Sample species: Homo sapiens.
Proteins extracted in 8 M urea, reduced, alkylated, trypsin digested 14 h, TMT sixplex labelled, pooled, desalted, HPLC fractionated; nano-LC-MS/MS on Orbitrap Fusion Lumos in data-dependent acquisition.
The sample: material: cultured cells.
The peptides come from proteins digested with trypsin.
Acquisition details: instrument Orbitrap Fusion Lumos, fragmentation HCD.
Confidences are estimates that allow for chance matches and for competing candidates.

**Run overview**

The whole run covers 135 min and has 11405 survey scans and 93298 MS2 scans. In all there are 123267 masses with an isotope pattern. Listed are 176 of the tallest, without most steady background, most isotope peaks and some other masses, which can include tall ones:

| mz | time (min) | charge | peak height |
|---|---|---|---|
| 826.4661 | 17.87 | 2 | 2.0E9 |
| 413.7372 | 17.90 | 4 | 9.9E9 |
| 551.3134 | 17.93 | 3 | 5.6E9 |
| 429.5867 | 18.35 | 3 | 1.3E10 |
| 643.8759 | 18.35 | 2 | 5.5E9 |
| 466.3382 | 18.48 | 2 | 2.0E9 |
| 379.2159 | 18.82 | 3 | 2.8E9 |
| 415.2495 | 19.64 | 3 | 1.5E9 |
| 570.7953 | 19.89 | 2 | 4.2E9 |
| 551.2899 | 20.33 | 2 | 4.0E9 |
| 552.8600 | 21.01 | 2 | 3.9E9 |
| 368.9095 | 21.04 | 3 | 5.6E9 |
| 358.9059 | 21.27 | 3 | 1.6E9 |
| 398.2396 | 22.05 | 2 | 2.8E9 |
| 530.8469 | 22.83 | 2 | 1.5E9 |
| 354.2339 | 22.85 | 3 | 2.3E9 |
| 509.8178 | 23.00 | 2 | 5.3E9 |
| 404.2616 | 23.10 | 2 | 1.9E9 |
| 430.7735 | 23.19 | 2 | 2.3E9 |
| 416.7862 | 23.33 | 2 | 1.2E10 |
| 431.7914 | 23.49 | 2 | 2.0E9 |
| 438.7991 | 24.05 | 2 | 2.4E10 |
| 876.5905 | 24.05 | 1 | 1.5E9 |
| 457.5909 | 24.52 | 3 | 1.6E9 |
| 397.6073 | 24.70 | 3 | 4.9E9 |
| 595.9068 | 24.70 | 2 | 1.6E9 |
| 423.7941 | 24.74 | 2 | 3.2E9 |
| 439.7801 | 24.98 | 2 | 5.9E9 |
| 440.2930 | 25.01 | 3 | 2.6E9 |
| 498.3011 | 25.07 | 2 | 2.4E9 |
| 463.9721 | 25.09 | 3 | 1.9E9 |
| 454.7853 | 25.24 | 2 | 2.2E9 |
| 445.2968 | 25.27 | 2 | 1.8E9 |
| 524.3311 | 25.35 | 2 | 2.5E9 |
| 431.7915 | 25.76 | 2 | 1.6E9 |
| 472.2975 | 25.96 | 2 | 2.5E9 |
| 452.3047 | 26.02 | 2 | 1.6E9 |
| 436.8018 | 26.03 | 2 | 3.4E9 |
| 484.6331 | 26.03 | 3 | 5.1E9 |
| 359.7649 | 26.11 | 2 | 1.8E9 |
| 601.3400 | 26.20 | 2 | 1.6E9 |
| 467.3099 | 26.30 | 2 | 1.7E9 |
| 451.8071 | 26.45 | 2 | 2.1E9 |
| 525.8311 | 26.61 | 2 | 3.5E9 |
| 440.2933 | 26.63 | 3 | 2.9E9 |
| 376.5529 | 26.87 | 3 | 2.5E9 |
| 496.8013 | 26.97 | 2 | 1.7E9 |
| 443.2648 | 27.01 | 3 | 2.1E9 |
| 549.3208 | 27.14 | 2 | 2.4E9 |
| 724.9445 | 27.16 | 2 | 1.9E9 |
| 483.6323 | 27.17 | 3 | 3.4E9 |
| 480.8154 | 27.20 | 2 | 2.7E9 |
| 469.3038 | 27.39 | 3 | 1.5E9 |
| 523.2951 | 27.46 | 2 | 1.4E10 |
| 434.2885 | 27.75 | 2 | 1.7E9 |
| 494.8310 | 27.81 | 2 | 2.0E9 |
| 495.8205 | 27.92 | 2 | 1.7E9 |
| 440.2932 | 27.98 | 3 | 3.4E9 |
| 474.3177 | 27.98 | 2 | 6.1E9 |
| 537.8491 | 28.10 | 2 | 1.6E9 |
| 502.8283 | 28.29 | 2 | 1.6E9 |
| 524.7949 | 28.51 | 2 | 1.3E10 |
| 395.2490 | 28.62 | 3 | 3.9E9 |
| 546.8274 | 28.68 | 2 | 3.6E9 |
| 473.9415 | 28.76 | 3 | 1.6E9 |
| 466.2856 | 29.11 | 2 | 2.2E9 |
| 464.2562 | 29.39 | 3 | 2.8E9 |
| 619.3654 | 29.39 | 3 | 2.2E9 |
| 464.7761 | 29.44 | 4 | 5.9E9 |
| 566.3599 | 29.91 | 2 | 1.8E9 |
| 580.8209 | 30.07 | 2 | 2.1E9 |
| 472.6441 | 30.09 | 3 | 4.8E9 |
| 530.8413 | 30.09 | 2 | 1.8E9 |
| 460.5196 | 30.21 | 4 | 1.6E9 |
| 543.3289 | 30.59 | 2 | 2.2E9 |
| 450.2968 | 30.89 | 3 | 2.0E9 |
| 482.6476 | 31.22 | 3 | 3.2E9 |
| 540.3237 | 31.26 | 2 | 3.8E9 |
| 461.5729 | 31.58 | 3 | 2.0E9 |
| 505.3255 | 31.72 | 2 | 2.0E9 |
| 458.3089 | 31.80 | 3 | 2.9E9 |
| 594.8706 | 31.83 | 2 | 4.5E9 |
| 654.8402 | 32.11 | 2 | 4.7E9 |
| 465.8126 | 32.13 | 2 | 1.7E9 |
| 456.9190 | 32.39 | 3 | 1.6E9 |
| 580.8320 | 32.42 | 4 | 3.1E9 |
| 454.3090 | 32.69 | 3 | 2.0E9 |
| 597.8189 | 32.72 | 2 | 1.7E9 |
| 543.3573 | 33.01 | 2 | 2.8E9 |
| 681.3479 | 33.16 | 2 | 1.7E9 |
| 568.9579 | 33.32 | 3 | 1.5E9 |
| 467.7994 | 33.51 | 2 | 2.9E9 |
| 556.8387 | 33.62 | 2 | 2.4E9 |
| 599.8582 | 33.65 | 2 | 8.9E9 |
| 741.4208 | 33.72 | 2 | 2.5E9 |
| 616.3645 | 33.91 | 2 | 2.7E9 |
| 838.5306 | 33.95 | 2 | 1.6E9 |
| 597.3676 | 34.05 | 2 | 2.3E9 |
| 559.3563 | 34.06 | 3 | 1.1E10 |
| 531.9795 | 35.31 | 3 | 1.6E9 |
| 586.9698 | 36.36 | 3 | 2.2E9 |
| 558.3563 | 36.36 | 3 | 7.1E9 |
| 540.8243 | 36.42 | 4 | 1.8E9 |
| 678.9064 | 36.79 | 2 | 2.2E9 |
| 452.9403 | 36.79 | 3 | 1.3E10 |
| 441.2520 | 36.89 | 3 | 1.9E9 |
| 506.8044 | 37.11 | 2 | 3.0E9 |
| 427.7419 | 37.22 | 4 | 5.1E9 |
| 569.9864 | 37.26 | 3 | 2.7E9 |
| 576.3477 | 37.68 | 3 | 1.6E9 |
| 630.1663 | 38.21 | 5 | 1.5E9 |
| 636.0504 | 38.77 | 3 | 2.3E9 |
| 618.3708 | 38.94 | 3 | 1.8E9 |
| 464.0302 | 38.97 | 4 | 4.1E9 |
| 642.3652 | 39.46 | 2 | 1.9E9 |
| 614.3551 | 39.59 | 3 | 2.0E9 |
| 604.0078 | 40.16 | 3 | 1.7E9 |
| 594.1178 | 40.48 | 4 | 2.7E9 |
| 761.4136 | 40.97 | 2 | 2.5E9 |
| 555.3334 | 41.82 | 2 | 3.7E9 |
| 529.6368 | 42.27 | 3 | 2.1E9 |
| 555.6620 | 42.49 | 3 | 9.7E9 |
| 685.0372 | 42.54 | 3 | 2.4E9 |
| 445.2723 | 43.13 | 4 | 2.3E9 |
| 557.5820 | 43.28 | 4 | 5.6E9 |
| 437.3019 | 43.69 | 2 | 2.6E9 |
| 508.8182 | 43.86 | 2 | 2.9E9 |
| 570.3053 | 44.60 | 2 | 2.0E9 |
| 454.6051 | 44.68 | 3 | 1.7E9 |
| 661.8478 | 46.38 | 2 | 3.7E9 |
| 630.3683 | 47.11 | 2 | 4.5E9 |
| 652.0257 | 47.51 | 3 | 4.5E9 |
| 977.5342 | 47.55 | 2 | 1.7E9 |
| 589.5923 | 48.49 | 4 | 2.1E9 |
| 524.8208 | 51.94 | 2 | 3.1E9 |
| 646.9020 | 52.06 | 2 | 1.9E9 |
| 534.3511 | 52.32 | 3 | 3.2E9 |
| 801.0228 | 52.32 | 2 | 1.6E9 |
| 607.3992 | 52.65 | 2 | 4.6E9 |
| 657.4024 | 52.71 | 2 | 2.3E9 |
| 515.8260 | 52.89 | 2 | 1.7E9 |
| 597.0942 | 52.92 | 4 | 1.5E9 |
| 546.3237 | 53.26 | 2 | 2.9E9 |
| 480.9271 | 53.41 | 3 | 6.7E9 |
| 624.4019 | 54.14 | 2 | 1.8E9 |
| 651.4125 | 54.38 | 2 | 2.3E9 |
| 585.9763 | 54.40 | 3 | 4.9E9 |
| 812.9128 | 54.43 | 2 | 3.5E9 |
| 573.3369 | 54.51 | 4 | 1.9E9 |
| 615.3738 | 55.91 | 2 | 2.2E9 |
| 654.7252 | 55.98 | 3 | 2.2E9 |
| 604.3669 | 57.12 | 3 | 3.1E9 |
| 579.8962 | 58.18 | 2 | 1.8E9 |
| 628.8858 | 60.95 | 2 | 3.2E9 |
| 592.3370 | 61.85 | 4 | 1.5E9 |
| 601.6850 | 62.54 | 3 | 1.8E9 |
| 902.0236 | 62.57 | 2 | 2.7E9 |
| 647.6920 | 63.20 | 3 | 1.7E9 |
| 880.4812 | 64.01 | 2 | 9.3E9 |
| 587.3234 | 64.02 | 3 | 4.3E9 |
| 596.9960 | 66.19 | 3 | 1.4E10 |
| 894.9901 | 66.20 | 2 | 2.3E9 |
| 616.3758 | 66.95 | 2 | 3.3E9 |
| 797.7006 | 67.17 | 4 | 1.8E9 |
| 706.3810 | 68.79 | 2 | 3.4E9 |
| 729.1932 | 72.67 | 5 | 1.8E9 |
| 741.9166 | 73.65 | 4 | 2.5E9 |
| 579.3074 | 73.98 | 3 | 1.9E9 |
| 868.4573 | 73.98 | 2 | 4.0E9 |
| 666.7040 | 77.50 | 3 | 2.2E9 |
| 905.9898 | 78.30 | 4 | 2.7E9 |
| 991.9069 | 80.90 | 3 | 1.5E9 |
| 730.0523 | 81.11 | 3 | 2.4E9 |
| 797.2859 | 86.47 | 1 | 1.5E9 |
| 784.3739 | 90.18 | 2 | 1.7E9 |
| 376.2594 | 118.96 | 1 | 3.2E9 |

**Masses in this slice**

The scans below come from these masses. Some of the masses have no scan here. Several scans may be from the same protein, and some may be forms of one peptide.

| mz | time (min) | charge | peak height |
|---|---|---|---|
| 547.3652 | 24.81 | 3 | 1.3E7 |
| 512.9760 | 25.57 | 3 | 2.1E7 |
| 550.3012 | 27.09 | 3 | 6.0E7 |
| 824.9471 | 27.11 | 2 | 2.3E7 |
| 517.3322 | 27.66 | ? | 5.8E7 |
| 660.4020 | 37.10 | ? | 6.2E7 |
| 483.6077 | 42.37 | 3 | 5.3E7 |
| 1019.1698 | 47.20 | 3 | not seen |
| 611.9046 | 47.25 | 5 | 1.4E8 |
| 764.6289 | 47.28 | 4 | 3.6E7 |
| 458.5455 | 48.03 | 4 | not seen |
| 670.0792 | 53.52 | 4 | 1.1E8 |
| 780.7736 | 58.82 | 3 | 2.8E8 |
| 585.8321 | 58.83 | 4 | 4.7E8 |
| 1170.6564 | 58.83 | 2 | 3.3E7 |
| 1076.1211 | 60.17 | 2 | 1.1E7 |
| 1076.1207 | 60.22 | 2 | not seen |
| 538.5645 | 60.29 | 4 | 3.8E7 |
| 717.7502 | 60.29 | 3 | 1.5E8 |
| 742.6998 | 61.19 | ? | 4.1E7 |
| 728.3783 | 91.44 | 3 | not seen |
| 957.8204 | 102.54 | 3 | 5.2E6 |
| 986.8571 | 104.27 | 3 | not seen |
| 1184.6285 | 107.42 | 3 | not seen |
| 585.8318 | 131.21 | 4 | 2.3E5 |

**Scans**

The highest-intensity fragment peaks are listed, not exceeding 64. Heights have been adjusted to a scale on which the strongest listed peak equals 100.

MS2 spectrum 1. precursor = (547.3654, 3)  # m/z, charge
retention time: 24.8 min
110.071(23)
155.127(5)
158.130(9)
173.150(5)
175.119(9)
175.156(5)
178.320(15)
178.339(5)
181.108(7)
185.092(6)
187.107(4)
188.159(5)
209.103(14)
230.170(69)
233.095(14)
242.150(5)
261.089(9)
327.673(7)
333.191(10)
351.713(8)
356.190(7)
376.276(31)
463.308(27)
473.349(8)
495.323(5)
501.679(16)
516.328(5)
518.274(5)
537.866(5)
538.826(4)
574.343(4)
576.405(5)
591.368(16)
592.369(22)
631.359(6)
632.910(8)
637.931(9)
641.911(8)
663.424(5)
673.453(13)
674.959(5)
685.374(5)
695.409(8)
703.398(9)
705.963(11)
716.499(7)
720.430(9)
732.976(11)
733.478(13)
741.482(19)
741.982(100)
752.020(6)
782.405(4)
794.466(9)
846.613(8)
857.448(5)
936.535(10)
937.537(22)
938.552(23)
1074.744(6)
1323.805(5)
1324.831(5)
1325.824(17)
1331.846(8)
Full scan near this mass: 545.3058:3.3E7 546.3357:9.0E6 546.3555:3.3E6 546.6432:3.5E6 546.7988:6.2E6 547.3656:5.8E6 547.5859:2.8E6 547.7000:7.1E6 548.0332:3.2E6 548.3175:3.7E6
Proposed peptide: HAK[+229.1629]EVLK[+229.1629]K[+229.1629]
Probability correct: 99%
Assigned peaks: 376.276 y1, 846.613 y3, 473.349 y4++, 1074.744 y5, 537.866 y5++, 716.499 y6++, 752.020 y7++, 501.679 y7+++, 209.103 b2, 695.409 b4, 794.466 b5, 632.910 b7++, 181.108 a2, 110.071 H immonium, 230.170 cleaved tag

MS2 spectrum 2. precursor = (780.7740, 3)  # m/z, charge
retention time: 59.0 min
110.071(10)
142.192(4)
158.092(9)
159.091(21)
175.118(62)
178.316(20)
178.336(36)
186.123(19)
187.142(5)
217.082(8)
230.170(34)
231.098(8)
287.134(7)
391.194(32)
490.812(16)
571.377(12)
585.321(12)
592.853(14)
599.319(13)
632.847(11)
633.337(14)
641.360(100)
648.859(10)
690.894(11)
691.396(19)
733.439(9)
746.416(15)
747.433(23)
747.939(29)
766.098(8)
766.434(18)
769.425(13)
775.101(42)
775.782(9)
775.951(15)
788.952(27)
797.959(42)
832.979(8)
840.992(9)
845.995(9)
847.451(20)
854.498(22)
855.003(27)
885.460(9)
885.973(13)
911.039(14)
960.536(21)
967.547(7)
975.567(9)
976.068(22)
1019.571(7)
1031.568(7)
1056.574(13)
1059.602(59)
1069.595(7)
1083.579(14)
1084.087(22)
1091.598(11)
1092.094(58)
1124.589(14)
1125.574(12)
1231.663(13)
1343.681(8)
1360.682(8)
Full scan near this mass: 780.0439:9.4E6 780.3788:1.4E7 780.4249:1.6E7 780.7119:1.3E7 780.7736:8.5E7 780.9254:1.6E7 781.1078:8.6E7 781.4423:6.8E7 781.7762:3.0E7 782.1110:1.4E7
Proposed peptide: NVK[+229.1629]GPVREGDVLTLLESER
Probability correct: 99%
Assigned peaks: 175.118 y1, 391.194 y3, 746.416 y6, 847.451 y7, 960.536 y8, 1059.602 y9, 1231.663 y11, 1360.682 y12, 885.460 y16++, 571.377 b3, 490.812 b7++, 641.360 b10++, 690.894 b11++, 747.433 b12++, 797.959 b13++, 854.498 b14++, 911.039 b15++, 975.567 b16++, 158.092 y1-NH3, 287.134 y2-NH3, 1343.681 y12-NH3, 632.847 b10-NH3++, 788.952 b13-H2O++, 845.995 b14-NH3++, 186.123 a2, 775.101 precursor-NH3+++, 217.082 internal ES, 230.170 cleaved tag, 747.939 b12++ M+1, 855.003 b14++ M+1

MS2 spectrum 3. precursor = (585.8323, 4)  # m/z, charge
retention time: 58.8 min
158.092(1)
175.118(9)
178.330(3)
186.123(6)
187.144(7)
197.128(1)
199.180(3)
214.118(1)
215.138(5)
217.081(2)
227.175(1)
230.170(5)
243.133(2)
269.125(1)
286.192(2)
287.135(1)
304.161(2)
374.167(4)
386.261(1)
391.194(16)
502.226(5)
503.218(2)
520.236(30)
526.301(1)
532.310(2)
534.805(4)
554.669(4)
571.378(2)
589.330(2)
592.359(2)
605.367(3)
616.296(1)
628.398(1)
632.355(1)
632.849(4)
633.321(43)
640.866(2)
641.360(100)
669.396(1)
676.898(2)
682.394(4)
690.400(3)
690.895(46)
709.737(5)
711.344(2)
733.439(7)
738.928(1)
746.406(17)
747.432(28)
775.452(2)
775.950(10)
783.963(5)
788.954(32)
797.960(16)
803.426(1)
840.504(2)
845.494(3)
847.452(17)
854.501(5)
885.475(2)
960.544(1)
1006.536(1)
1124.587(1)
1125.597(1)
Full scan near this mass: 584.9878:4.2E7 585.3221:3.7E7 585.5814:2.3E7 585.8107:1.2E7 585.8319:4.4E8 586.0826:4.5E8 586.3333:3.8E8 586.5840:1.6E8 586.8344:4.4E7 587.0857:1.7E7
The same neutral mass as scan 2, in a different charge state and at about the same time. The peaks in common include scan 2's b13++, b14++, y1, y3, y6, y7, y8 and y16++.
Proposed peptide: NVK[+229.1629]GPVREGDVLTLLESER
Probability correct: 99%
Assigned peaks: 175.118 y1, 304.161 y2, 391.194 y3, 520.236 y4, 633.321 y5, 746.406 y6, 847.452 y7, 960.544 y8, 885.475 y16++, 709.737 y17+++, 214.118 b2, 571.378 b3, 286.192 b3++, 628.398 b4, 641.360 b10++, 690.895 b11++, 747.432 b12++, 797.960 b13++, 532.310 b13+++, 854.501 b14++, 158.092 y1-NH3, 287.135 y2-NH3, 374.167 y3-NH3, 502.226 y4-H2O, 616.296 y5-NH3, 632.355 b10-H2O++, 632.849 b10-NH3++, 738.928 b12-NH3++, 788.954 b13-H2O++, 845.494 b14-H2O++, 186.123 a2, 187.144 internal LT-CO, 197.128 internal PV, 199.180 internal LL-CO, 215.138 internal LT, 217.081 internal ES, 227.175 internal LL, 243.133 internal LE, 230.170 cleaved tag

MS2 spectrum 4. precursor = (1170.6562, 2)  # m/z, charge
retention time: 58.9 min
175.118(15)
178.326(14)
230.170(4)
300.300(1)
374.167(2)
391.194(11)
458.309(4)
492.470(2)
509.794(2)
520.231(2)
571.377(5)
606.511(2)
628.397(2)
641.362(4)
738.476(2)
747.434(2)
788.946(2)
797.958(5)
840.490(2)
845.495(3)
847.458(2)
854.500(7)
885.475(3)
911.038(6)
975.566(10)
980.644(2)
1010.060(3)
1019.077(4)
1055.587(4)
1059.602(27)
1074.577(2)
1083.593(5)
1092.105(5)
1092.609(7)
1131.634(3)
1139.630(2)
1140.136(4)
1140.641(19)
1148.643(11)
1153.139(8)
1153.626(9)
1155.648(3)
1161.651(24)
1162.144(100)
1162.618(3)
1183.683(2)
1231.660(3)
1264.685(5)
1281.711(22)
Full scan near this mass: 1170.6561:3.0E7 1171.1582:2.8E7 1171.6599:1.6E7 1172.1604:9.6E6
Same neutral mass as scan 3, in a different charge state and at about the same time. Recurring here: scan 3's b12++, b13++, b14++, y1, y3, y4, y7 and y16++.
Proposed peptide: NVK[+229.1629]GPVREGDVLTLLESER
Probability correct: 99%
Assigned peaks: 175.118 y1, 391.194 y3, 520.231 y4, 847.458 y7, 1059.602 y9, 1231.660 y11, 885.475 y16++, 571.377 b3, 628.397 b4, 1281.711 b10, 641.362 b10++, 747.434 b12++, 797.958 b13++, 854.500 b14++, 911.038 b15++, 975.566 b16++, 1019.077 b17++, 1083.593 b18++, 374.167 y3-NH3, 1055.587 y17-NH3++, 1264.685 b10-NH3, 788.946 b13-H2O++, 845.495 b14-H2O++, 1010.060 b17-H2O++, 1074.577 b18-H2O++, 1161.651 precursor-H2O++, 1162.144 precursor-NH3++, 230.170 cleaved tag

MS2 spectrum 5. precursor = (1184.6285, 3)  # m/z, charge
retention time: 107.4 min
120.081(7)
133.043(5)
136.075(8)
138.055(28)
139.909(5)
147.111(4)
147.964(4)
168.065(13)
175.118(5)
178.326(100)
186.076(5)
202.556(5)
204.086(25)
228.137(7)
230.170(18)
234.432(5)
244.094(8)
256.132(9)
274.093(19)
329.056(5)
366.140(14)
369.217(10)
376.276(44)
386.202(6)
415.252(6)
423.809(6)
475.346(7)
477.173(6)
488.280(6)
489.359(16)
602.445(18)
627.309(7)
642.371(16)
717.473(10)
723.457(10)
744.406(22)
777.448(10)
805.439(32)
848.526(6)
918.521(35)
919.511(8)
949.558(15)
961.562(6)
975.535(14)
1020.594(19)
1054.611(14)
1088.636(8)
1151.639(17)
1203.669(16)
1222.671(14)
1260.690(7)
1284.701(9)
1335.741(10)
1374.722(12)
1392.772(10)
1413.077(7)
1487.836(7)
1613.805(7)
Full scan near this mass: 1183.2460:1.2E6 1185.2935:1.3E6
Proposed peptide: [+229.1629]-ANLNYIGLDGNIGC[+57.0215]LVN[+0.9840]GAGLAMATMDIIK[+229.1629]
Probability correct: 80%
Not ruled out: [+229.1629]-ANLNYIGLDGNIGC[+57.0215]LVNGAGLAMATMDIIK[+229.1629] via the M+1 peak (confidence 10%)
Assigned peaks (best match): 376.276 y1, 489.359 y2, 602.445 y3, 717.473 y4, 848.526 y5, 949.558 y6, 1020.594 y7, 1151.639 y8, 1222.671 y9, 1335.741 y10, 1392.772 y11, 415.252 b2, 642.371 b4, 805.439 b5, 918.521 b6, 975.535 b7, 1088.636 b8, 1203.669 b9, 1260.690 b10, 1374.722 b11, 777.448 a5, 244.094 internal N[+0.9840]GA, 133.043 C(cam) immonium, 136.075 Y immonium, 230.170 cleaved tag

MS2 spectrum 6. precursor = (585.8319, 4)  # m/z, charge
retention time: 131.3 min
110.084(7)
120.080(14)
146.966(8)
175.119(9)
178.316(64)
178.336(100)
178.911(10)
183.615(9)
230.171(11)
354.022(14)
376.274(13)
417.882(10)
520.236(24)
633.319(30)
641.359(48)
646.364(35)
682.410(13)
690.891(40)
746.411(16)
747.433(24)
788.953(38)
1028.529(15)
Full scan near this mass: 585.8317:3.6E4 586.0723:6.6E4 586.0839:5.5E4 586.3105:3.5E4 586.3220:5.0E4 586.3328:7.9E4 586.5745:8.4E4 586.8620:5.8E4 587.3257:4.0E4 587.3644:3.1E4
Same neutral mass as scan 4, in a different charge state, but 72 min later. The peaks in common include scan 4's b10++, b12++, y1 and y4.
Proposed peptide: NVK[+229.1629]GPVREGDVLTLLESER
Probability correct: 90%
Assigned peaks: 175.119 y1, 520.236 y4, 633.319 y5, 641.359 b10++, 690.891 b11++, 747.433 b12++, 788.953 b13-H2O++, 230.171 cleaved tag

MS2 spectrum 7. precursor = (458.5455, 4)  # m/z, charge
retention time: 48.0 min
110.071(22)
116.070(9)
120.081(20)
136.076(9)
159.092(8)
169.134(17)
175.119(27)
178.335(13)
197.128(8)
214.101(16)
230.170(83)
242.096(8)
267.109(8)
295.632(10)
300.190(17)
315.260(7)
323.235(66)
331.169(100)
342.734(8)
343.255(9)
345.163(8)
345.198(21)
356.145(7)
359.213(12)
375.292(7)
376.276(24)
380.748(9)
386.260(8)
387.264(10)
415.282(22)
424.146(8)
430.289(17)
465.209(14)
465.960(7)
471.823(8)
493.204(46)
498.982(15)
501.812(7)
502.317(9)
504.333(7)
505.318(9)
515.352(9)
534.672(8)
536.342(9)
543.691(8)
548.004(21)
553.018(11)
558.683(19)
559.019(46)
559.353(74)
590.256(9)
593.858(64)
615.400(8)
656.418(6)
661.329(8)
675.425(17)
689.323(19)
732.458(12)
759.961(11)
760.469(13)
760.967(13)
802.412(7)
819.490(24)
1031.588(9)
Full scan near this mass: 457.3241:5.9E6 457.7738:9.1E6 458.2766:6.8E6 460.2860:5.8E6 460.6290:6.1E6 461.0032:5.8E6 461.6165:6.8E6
Proposed peptide: [+229.1629]-IK[+229.1629]ELEDLK[+229.1629]R
Probability correct: 98%
Assigned peaks: 175.119 y1, 323.235 y3++, 380.748 y4++, 501.812 y6++, 343.255 b1, 415.282 b3++, 471.823 b4++, 536.342 b5++, 593.858 b6++, 553.018 b8+++, 515.352 y2-NH3, 315.260 a1, 230.170 cleaved tag

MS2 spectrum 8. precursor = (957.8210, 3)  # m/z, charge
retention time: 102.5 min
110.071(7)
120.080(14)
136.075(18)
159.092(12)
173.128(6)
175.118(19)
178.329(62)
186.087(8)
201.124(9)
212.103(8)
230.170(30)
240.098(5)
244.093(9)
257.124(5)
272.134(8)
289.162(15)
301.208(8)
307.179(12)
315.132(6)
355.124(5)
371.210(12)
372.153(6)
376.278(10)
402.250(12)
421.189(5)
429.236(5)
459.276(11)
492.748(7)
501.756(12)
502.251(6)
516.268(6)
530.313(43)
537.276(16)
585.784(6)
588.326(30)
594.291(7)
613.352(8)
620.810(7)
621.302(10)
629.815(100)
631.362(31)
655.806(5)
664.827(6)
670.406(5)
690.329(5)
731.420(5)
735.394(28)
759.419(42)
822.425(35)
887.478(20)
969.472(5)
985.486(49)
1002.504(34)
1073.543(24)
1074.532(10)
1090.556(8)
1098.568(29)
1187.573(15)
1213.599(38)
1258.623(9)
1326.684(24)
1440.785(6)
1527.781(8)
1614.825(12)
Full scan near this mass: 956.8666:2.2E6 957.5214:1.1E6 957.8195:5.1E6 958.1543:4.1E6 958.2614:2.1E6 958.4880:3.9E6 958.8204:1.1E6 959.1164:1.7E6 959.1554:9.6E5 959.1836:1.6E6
Proposed peptide: [+229.1629]-ATGATQQDANASSLLDIYSFWLNR
Probability correct: 99%
Assigned peaks: 175.118 y1, 289.162 y2, 588.326 y4, 735.394 y5, 822.425 y6, 985.486 y7, 1098.568 y8, 1213.599 y9, 1326.684 y10, 301.208 b1, 402.250 b2, 459.276 b3, 530.313 b4, 631.362 b5, 759.419 b6, 887.478 b7, 1002.504 b8, 1073.543 b9, 1258.623 b11, 272.134 y2-NH3, 613.352 b5-H2O, 731.420 a6, 173.128 internal SL-CO, 186.087 internal AN, 201.124 internal SL, 244.093 internal QD, 257.124 internal QQ, 315.132 internal QDA, 372.153 internal QQD, 421.189 internal SFW, 429.236 internal SLLD, 120.080 F immonium, 136.075 Y immonium, 159.092 W immonium, 230.170 cleaved tag

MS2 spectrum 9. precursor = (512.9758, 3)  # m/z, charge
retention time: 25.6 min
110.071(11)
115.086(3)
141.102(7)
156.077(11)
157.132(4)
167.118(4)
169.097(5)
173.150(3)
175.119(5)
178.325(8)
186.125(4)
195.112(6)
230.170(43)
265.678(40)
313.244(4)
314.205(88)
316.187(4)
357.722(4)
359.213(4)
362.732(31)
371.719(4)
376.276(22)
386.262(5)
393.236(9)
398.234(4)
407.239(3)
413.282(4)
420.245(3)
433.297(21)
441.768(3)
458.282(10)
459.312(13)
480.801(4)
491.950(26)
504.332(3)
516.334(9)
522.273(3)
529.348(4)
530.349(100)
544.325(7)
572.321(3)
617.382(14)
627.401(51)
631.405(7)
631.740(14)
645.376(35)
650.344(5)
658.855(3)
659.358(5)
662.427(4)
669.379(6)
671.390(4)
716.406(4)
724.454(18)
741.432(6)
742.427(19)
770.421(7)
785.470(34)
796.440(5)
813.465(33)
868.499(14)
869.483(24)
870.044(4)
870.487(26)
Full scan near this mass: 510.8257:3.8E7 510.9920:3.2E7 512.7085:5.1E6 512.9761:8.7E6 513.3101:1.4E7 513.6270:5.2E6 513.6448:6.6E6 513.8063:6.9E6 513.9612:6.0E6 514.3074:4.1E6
Proposed peptide: TK[+229.1629]GEPAPPPGK[+229.1629]
Probability correct: 99%
Assigned peaks: 376.276 y1, 433.297 y2, 530.349 y3, 265.678 y3++, 627.401 y4, 314.205 y4++, 724.454 y5, 362.732 y5++, 459.312 b2, 516.334 b3, 645.376 b4, 742.427 b5, 371.719 b5++, 813.465 b6, 407.239 b6++, 796.440 b6-NH3, 398.234 b6-H2O++, 572.321 b10-H2O++, 617.382 a4, 785.470 a6, 141.102 internal PA-CO, 167.118 internal PP-CO, 169.097 internal PA, 195.112 internal PP, 544.325 internal K[+229.1629]GE, 230.170 cleaved tag

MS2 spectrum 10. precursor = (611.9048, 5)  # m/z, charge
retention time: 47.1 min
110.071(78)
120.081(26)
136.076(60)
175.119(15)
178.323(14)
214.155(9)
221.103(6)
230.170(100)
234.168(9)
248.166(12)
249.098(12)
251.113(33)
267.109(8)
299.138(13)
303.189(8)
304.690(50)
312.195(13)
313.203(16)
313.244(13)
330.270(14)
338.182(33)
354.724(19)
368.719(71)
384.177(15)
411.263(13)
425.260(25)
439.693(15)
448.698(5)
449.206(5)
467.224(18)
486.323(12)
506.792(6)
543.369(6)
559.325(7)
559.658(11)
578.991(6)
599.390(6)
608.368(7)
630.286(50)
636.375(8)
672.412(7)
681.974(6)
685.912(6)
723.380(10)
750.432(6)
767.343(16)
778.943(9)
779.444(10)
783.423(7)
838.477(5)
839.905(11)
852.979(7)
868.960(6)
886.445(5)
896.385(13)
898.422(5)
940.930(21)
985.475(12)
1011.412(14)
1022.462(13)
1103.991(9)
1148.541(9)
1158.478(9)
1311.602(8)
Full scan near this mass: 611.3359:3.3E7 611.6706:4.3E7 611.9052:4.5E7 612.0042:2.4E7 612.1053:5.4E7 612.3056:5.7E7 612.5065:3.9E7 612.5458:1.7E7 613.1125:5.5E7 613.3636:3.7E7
Proposed peptide: [+42.0106]-AHK[+229.1629]QIYYSDK[+229.1629]YFDEHYEYR
Probability correct: 99%
Assigned peaks: 175.119 y1, 338.182 y2, 467.224 y3, 630.286 y4, 767.343 y5, 384.177 y5++, 896.385 y6, 448.698 y6++, 1011.412 y7, 1158.478 y8, 839.905 y10++, 940.930 y12++, 1022.462 y13++, 681.974 y13+++, 1103.991 y14++, 251.113 b2, 608.368 b3, 304.690 b3++, 368.719 b4++, 425.260 b5++, 506.792 b6++, 578.991 b10+++, 449.206 y3-H2O, 439.693 y6-H2O++, 249.098 internal EH-H2O, 267.109 internal EH, 486.323 internal K[+229.1629]Q, 783.423 internal DK[+229.1629]YF, 110.071 H immonium, 120.081 F immonium, 136.076 Y immonium, 230.170 cleaved tag

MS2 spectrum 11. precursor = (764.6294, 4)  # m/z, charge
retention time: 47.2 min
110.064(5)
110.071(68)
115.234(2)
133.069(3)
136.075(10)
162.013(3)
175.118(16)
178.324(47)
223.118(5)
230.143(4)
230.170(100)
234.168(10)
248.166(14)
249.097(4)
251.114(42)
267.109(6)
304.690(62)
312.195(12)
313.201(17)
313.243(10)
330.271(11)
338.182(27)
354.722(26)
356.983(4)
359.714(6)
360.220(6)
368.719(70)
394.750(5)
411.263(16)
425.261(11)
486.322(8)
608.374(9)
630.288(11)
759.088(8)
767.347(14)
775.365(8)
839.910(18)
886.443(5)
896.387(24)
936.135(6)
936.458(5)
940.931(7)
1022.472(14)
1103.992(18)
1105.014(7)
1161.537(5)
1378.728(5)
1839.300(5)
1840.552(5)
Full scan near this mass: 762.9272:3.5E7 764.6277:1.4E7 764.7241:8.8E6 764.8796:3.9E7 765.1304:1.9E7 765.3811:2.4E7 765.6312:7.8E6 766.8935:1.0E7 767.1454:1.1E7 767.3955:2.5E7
The same neutral mass as scan 10, at another charge and at about the same time. Recurring here: scan 10's y2, y4, y5, y6, y10++, y12++, y13++ and y14++.
Proposed peptide: [+42.0106]-AHK[+229.1629]QIYYSDK[+229.1629]YFDEHYEYR
Probability correct: 99%
Assigned peaks: 175.118 y1, 338.182 y2, 630.288 y4, 767.347 y5, 896.387 y6, 839.910 y10++, 940.931 y12++, 1022.472 y13++, 1103.992 y14++, 251.114 b2, 608.374 b3, 304.690 b3++, 368.719 b4++, 425.261 b5++, 359.714 b4-H2O++, 223.118 a2, 249.097 internal EH-H2O, 267.109 internal EH, 486.322 internal K[+229.1629]Q, 110.071 H immonium, 136.075 Y immonium, 230.170 cleaved tag

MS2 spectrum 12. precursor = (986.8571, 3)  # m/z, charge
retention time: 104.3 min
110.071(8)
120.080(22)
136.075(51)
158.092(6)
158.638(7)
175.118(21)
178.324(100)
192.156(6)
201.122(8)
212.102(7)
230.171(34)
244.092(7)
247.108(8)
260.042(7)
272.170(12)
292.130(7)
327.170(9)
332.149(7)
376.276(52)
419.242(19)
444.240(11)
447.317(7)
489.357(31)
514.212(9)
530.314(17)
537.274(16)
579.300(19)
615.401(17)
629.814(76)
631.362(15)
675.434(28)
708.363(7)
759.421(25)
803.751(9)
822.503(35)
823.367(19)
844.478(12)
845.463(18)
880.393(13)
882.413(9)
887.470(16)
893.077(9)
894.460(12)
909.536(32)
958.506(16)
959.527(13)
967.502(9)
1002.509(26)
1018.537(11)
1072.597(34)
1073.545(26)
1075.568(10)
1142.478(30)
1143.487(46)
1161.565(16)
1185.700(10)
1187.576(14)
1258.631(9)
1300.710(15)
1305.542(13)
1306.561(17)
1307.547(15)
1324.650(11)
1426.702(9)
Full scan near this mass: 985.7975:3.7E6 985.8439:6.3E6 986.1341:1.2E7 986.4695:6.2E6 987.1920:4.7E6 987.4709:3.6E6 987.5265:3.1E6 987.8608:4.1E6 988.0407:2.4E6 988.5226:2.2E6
Proposed peptide: [+229.1629]-ATGATQQDANASSLLDIYSFWLK[+229.1629]
Probability correct: 99%
Assigned peaks: 376.276 y1, 489.357 y2, 675.434 y3, 822.503 y4, 909.536 y5, 1072.597 y6, 1185.700 y7, 1300.710 y8, 530.314 b4, 631.362 b5, 759.421 b6, 887.470 b7, 1002.509 b8, 1073.545 b9, 1187.576 b10, 1258.631 b11, 120.080 F immonium, 136.075 Y immonium, 230.171 cleaved tag

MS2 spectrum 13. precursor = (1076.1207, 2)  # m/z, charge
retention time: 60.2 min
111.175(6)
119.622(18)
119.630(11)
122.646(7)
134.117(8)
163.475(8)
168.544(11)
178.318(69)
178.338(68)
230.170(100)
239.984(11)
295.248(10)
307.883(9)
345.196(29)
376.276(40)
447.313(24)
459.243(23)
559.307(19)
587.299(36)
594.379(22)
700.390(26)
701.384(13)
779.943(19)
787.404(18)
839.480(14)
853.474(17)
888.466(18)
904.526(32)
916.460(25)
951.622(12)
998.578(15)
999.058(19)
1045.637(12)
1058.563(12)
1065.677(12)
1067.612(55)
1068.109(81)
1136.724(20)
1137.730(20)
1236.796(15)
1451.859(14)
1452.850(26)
Proposed peptide: [+229.1629]-DNQLSEVANK[+229.1629]FAK[+229.1629]
Probability correct: 99%
Assigned peaks: 376.276 y1, 447.313 y2, 594.379 y3, 951.622 y4, 1065.677 y5, 1136.724 y6, 1451.859 y9, 345.196 b1, 459.243 b2, 587.299 b3, 700.390 b4, 787.404 b5, 916.460 b6, 559.307 a3, 888.466 a6, 1067.612 precursor-NH3++, 230.170 cleaved tag, 1068.109 precursor-NH3++ M+1, 1137.730 y6 M+1

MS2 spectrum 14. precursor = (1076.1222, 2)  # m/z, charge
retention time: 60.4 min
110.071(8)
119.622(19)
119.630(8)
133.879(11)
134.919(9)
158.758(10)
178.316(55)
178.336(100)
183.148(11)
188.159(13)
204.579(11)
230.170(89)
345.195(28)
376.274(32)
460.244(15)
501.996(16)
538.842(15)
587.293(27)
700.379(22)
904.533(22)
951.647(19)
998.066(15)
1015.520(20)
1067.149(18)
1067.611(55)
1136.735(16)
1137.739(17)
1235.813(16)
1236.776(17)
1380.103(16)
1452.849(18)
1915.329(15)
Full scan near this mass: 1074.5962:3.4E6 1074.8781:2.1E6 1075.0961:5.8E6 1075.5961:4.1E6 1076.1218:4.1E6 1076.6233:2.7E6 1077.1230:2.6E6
The same precursor as scan 13 and at about the same time. Recurring here: scan 13's b1, b3, b4 and y1.
Proposed peptide: [+229.1629]-DNQLSEVANK[+229.1629]FAK[+229.1629]
Probability correct: 99%
Assigned peaks: 376.274 y1, 345.195 b1, 587.293 b3, 700.379 b4, 1015.520 b7, 1067.611 precursor-NH3++, 230.170 cleaved tag

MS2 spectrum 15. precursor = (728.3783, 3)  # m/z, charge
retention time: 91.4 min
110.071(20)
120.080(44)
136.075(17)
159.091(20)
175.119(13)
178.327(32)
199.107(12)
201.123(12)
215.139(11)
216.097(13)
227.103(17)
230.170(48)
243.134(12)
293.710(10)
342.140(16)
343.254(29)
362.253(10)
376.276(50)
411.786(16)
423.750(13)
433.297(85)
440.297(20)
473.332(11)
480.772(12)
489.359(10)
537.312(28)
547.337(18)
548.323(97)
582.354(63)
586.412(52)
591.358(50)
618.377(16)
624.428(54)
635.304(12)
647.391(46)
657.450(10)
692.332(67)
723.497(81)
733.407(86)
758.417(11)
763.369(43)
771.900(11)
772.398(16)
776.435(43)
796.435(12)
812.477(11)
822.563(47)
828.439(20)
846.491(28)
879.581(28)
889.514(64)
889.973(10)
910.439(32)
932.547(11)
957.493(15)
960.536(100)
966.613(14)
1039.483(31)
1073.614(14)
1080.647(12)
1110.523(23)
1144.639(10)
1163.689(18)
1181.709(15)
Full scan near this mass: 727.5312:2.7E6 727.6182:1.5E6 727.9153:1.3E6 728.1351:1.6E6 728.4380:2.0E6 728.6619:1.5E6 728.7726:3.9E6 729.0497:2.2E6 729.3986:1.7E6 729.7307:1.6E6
Proposed peptide: [+229.1629]-LGFADLNLAEFAGSGNTTR
Probability correct: 99%
Assigned peaks: 175.119 y1, 635.304 y6, 692.332 y7, 763.369 y8, 910.439 y9, 1039.483 y10, 1110.523 y11, 343.254 b1, 547.337 b3, 618.377 b4, 733.407 b5, 846.491 b6, 960.536 b7, 1073.614 b8, 1144.639 b9, 216.097 internal AGS, 120.080 F immonium, 230.170 cleaved tag

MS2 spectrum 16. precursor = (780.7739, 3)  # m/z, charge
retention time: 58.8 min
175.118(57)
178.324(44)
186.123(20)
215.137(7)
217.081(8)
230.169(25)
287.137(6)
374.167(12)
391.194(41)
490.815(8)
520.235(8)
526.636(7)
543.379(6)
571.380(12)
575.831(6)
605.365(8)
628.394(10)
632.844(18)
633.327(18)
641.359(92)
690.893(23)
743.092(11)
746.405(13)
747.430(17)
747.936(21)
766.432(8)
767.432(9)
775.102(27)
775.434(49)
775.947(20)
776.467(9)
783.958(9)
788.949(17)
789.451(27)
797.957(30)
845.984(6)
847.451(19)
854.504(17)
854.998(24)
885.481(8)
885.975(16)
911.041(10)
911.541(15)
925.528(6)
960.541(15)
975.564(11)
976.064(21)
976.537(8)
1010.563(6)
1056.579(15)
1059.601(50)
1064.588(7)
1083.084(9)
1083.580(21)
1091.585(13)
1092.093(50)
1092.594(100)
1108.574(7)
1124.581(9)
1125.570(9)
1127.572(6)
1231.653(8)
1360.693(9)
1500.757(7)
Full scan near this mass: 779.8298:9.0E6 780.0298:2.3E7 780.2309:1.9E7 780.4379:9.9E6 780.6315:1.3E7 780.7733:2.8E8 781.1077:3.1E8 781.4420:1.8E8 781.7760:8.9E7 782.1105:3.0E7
The same neutral mass as scan 3, at another charge and at about the same time. Recurring here: that scan's y1, y3, y4, y5, y6, y7, y8 and y16++.
Proposed peptide: NVK[+229.1629]GPVREGDVLTLLESER
Probability correct: 99%
Assigned peaks: 175.118 y1, 391.194 y3, 520.235 y4, 633.327 y5, 746.405 y6, 847.451 y7, 960.541 y8, 1059.601 y9, 1231.653 y11, 1360.693 y12, 885.481 y16++, 571.380 b3, 628.394 b4, 490.815 b7++, 641.359 b10++, 690.893 b11++, 747.430 b12++, 797.957 b13++, 854.504 b14++, 911.041 b15++, 975.564 b16++, 287.137 y2-NH3, 374.167 y3-NH3, 632.844 b10-NH3++, 788.949 b13-H2O++, 789.451 b13-NH3++, 845.984 b14-NH3++, 1010.563 b17-NH3++, 186.123 a2, 543.379 a3, 775.102 precursor-NH3+++, 215.137 internal LT, 217.081 internal ES, 230.169 cleaved tag, 747.936 b12++ M+1, 775.434 precursor-NH3+++ M+1, 854.998 b14++ M+1, 885.975 y16++ M+1, 911.541 b15++ M+1, 976.064 b16++ M+1

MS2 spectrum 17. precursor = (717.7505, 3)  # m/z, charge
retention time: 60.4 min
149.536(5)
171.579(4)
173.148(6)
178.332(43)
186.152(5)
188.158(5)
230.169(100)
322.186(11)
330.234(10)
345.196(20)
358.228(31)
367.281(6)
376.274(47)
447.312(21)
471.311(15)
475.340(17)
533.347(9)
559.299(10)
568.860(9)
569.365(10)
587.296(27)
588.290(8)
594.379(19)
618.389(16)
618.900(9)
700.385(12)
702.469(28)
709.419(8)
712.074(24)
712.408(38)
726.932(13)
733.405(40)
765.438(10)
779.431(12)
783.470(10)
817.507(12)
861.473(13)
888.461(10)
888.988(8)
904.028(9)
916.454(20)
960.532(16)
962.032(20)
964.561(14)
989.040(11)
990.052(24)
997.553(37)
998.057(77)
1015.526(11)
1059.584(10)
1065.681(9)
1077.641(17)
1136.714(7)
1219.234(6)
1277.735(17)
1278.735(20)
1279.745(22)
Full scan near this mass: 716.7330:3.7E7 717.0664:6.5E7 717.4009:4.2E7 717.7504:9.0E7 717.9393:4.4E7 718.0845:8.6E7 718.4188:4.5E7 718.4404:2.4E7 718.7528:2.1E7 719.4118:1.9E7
Same neutral mass as scan 14, in a different charge state and at about the same time. Shared peaks include that scan's b1, b3, b4, b7 and y1.
Proposed peptide: [+229.1629]-DNQLSEVANK[+229.1629]FAK[+229.1629]
Probability correct: 99%
Assigned peaks: 376.274 y1, 447.312 y2, 594.379 y3, 1065.681 y5, 533.347 y5++, 1136.714 y6, 568.860 y6++, 618.389 y7++, 904.028 y12++, 345.196 b1, 587.296 b3, 700.385 b4, 916.454 b6, 1015.526 b7, 779.431 b10++, 559.299 a3, 888.461 a6, 712.074 precursor-NH3+++, 230.169 cleaved tag, 569.365 y6++ M+1, 712.408 precursor-NH3+++ M+1

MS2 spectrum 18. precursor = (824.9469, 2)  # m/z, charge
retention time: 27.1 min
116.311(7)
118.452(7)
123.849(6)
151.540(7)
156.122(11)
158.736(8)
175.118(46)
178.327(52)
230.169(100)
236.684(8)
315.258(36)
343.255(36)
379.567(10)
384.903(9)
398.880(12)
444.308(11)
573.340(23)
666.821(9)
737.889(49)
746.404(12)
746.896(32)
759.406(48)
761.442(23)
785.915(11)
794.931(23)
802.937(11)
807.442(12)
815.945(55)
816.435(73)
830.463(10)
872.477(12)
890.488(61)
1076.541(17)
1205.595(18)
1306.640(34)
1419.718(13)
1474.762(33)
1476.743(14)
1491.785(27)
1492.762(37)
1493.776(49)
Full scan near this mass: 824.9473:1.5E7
Proposed peptide: [+229.1629]-ITEADEK[+229.1629]NDR
Probability correct: 99%
Assigned peaks: 175.118 y1, 761.442 y4, 890.488 y5, 1076.541 y7, 1205.595 y8, 1306.640 y9, 343.255 b1, 444.308 b2, 573.340 b3, 759.406 b5, 1474.762 b9, 737.889 b9++, 872.477 y5-H2O, 315.258 a1, 815.945 precursor-H2O++, 816.435 precursor-NH3++, 230.169 cleaved tag

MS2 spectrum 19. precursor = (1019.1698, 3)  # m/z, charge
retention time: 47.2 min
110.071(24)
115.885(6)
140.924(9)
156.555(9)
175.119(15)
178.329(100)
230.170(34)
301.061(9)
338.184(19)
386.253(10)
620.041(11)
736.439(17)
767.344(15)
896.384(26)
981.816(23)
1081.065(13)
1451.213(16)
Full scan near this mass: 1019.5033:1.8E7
Same neutral mass as scan 10, in a different charge state and at about the same time. Recurring here: that scan's y1, y2, y5 and y6.
Proposed peptide: [+42.0106]-AHK[+229.1629]QIYYSDK[+229.1629]YFDEHYEYR
Probability correct: 90%
Assigned peaks: 175.119 y1, 338.184 y2, 767.344 y5, 896.384 y6, 736.439 b4, 110.071 H immonium, 230.170 cleaved tag

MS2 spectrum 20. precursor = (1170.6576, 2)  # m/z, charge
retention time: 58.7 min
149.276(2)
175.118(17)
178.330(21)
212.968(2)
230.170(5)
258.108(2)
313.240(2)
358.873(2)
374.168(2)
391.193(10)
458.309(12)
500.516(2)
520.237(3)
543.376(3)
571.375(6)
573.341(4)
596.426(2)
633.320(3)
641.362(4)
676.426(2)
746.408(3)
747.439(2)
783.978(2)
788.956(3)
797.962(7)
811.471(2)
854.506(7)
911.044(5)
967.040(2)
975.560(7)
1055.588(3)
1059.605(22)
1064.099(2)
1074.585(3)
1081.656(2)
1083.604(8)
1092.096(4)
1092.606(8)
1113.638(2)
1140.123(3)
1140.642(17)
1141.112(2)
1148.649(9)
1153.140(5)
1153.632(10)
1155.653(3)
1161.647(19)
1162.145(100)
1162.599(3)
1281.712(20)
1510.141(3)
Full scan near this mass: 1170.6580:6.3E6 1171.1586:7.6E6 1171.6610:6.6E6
Same neutral mass as scan 2, in a different charge state and at about the same time. Recurring here: scan 2's b13++, b14++, b15++, b16++, y1, y3, y6 and y9.
Proposed peptide: NVK[+229.1629]GPVREGDVLTLLESER
Probability correct: 99%
Assigned peaks: 175.118 y1, 391.193 y3, 520.237 y4, 633.320 y5, 746.408 y6, 1059.605 y9, 1064.099 y17++, 1113.638 y18++, 571.375 b3, 1281.712 b10, 641.362 b10++, 747.439 b12++, 797.962 b13++, 854.506 b14++, 911.044 b15++, 975.560 b16++, 1083.604 b18++, 374.168 y3-NH3, 1055.588 y17-NH3++, 788.956 b13-H2O++, 967.040 b16-NH3++, 1074.585 b18-H2O++, 543.376 a3, 1161.647 precursor-H2O++, 1162.145 precursor-NH3++, 230.170 cleaved tag

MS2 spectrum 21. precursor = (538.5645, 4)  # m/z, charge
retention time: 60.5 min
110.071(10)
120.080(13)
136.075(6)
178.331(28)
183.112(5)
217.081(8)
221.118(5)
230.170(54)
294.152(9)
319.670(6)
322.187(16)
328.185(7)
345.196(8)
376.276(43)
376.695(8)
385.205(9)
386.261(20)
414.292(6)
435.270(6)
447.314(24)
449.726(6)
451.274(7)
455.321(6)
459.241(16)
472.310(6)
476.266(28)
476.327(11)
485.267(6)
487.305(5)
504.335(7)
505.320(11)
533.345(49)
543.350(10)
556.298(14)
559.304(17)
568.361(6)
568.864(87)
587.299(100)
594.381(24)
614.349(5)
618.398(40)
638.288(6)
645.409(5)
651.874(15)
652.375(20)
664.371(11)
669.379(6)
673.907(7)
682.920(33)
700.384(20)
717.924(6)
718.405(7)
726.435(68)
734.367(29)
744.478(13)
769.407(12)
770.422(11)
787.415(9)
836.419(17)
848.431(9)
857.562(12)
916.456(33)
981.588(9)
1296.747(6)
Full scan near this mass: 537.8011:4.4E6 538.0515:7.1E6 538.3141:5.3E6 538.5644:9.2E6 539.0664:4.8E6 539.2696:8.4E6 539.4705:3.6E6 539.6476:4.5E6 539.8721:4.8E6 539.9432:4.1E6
Same neutral mass as scan 17, at another charge and at about the same time. Shared peaks include scan 17's b4, b6, y1, y2, y3, y5++, y6++ and y7++.
Proposed peptide: [+229.1629]-DNQLSEVANK[+229.1629]FAK[+229.1629]
Probability correct: 99%
Assigned peaks: 376.276 y1, 447.314 y2, 594.381 y3, 476.327 y4++, 533.345 y5++, 568.864 y6++, 618.398 y7++, 682.920 y8++, 726.435 y9++, 345.196 b1, 459.241 b2, 587.299 b3, 700.384 b4, 787.415 b5, 916.456 b6, 717.924 y9-NH3++, 769.407 b5-H2O, 559.304 a3, 217.081 internal SE, 472.310 internal NK[+229.1629], 543.350 internal ANK[+229.1629], 120.080 F immonium, 230.170 cleaved tag

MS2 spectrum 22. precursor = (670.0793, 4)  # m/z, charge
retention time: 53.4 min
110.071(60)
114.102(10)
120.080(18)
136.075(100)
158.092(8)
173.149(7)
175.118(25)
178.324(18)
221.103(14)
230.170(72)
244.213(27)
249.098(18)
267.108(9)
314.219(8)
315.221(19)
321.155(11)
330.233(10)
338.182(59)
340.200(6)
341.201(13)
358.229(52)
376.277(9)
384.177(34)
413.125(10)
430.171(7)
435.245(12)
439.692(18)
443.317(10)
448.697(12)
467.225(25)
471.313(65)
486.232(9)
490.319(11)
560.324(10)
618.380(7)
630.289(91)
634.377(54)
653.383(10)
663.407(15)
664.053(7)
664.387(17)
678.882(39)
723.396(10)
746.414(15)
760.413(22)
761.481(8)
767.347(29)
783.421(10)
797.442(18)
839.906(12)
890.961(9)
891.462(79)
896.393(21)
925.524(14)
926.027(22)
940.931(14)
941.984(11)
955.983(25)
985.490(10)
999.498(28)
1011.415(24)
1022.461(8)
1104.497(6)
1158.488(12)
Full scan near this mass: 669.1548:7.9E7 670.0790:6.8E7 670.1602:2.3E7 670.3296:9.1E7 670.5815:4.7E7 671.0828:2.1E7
Compared with scan 19, the neutral mass is about 378.20 Da lighter. The peaks in common include that scan's y1, y2, y5 and y6.
Proposed peptide: [+229.1629]-QIYYSDK[+229.1629]YFDEHYEYR
Probability correct: 99%
Assigned peaks: 175.118 y1, 338.182 y2, 467.225 y3, 630.289 y4, 767.347 y5, 384.177 y5++, 896.393 y6, 448.697 y6++, 1011.415 y7, 1158.488 y8, 839.906 y10++, 940.931 y12++, 1022.461 y13++, 358.229 b1, 471.313 b2, 634.377 b3, 797.442 b4, 999.498 b6, 678.882 b7++, 760.413 b8++, 891.462 b10++, 955.983 b11++, 158.092 y1-NH3, 321.155 y2-NH3, 439.692 y6-H2O++, 330.233 a1, 443.317 a2, 249.098 internal EH-H2O, 267.108 internal EH, 430.171 internal EHY, 560.324 internal SDK[+229.1629], 783.421 internal DK[+229.1629]YF, 110.071 H immonium, 120.080 F immonium, 136.075 Y immonium, 230.170 cleaved tag

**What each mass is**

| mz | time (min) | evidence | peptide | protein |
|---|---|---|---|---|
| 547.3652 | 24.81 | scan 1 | HAK[+229.1629]EVLK[+229.1629]K[+229.1629] | ZC3H18 |
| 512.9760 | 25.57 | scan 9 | TK[+229.1629]GEPAPPPGK[+229.1629] | ZC3H18 |
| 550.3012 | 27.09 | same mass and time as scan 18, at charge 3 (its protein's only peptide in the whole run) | [+229.1629]-ITEADEK[+229.1629]NDR | MRPL46 (rests on one peptide) |
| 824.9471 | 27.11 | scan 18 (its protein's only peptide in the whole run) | [+229.1629]-ITEADEK[+229.1629]NDR | MRPL46 (rests on one peptide) |
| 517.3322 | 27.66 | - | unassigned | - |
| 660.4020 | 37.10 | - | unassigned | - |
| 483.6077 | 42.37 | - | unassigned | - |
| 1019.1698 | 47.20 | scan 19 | [+42.0106]-AHK[+229.1629]QIYYSDK[+229.1629]YFDEHYEYR | CKS2 |
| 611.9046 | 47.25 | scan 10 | [+42.0106]-AHK[+229.1629]QIYYSDK[+229.1629]YFDEHYEYR | CKS2 |
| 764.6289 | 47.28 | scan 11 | [+42.0106]-AHK[+229.1629]QIYYSDK[+229.1629]YFDEHYEYR | CKS2 |
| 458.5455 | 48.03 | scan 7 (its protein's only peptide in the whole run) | [+229.1629]-IK[+229.1629]ELEDLK[+229.1629]R | CCDC186 (rests on one peptide) |
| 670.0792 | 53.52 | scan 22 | [+229.1629]-QIYYSDK[+229.1629]YFDEHYEYR | CKS2 |
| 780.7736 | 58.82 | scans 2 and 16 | NVK[+229.1629]GPVREGDVLTLLESER | RPS28 |
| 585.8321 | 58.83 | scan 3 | NVK[+229.1629]GPVREGDVLTLLESER | RPS28 |
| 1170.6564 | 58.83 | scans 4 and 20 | NVK[+229.1629]GPVREGDVLTLLESER | RPS28 |
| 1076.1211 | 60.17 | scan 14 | [+229.1629]-DNQLSEVANK[+229.1629]FAK[+229.1629] | NOLC1 |
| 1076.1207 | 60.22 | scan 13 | [+229.1629]-DNQLSEVANK[+229.1629]FAK[+229.1629] | NOLC1 |
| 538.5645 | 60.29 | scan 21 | [+229.1629]-DNQLSEVANK[+229.1629]FAK[+229.1629] | NOLC1 |
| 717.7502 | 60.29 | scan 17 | [+229.1629]-DNQLSEVANK[+229.1629]FAK[+229.1629] | NOLC1 |
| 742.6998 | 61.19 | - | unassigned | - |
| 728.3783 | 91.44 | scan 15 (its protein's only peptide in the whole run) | [+229.1629]-LGFADLNLAEFAGSGNTTR | EEIG2 (rests on one peptide) |
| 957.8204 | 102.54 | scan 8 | [+229.1629]-ATGATQQDANASSLLDIYSFWLNR | a variant or close relative of NOLC1 |
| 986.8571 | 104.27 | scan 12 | [+229.1629]-ATGATQQDANASSLLDIYSFWLK[+229.1629] | NOLC1 |
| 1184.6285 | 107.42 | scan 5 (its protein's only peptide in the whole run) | [+229.1629]-ANLNYIGLDGNIGC[+57.0215]LVN[+0.9840]GAGLAMATMDIIK[+229.1629] (uncertain) | SUCLA2 (rests on one peptide) |
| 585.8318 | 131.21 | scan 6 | NVK[+229.1629]GPVREGDVLTLLESER | RPS28 |

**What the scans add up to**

- Scans 1 and 9: 2 peptides of Zinc finger CCCH domain-containing protein 18 (ZC3H18, Q86VM9). These scans cover residues 307-314 and 621-631 of its 953 residues.
- Scans 8, 12, 13, 14, 17 and 21: 3 peptides of Nucleolar and coiled-body phosphoprotein 1 (NOLC1, Q14978) or of its close relatives.
- Scans 10, 11, 19 and 22: 2 peptides of Cyclin-dependent kinases regulatory subunit 2 (CKS2, P33552). These scans cover residues 2-20 of its 79 residues.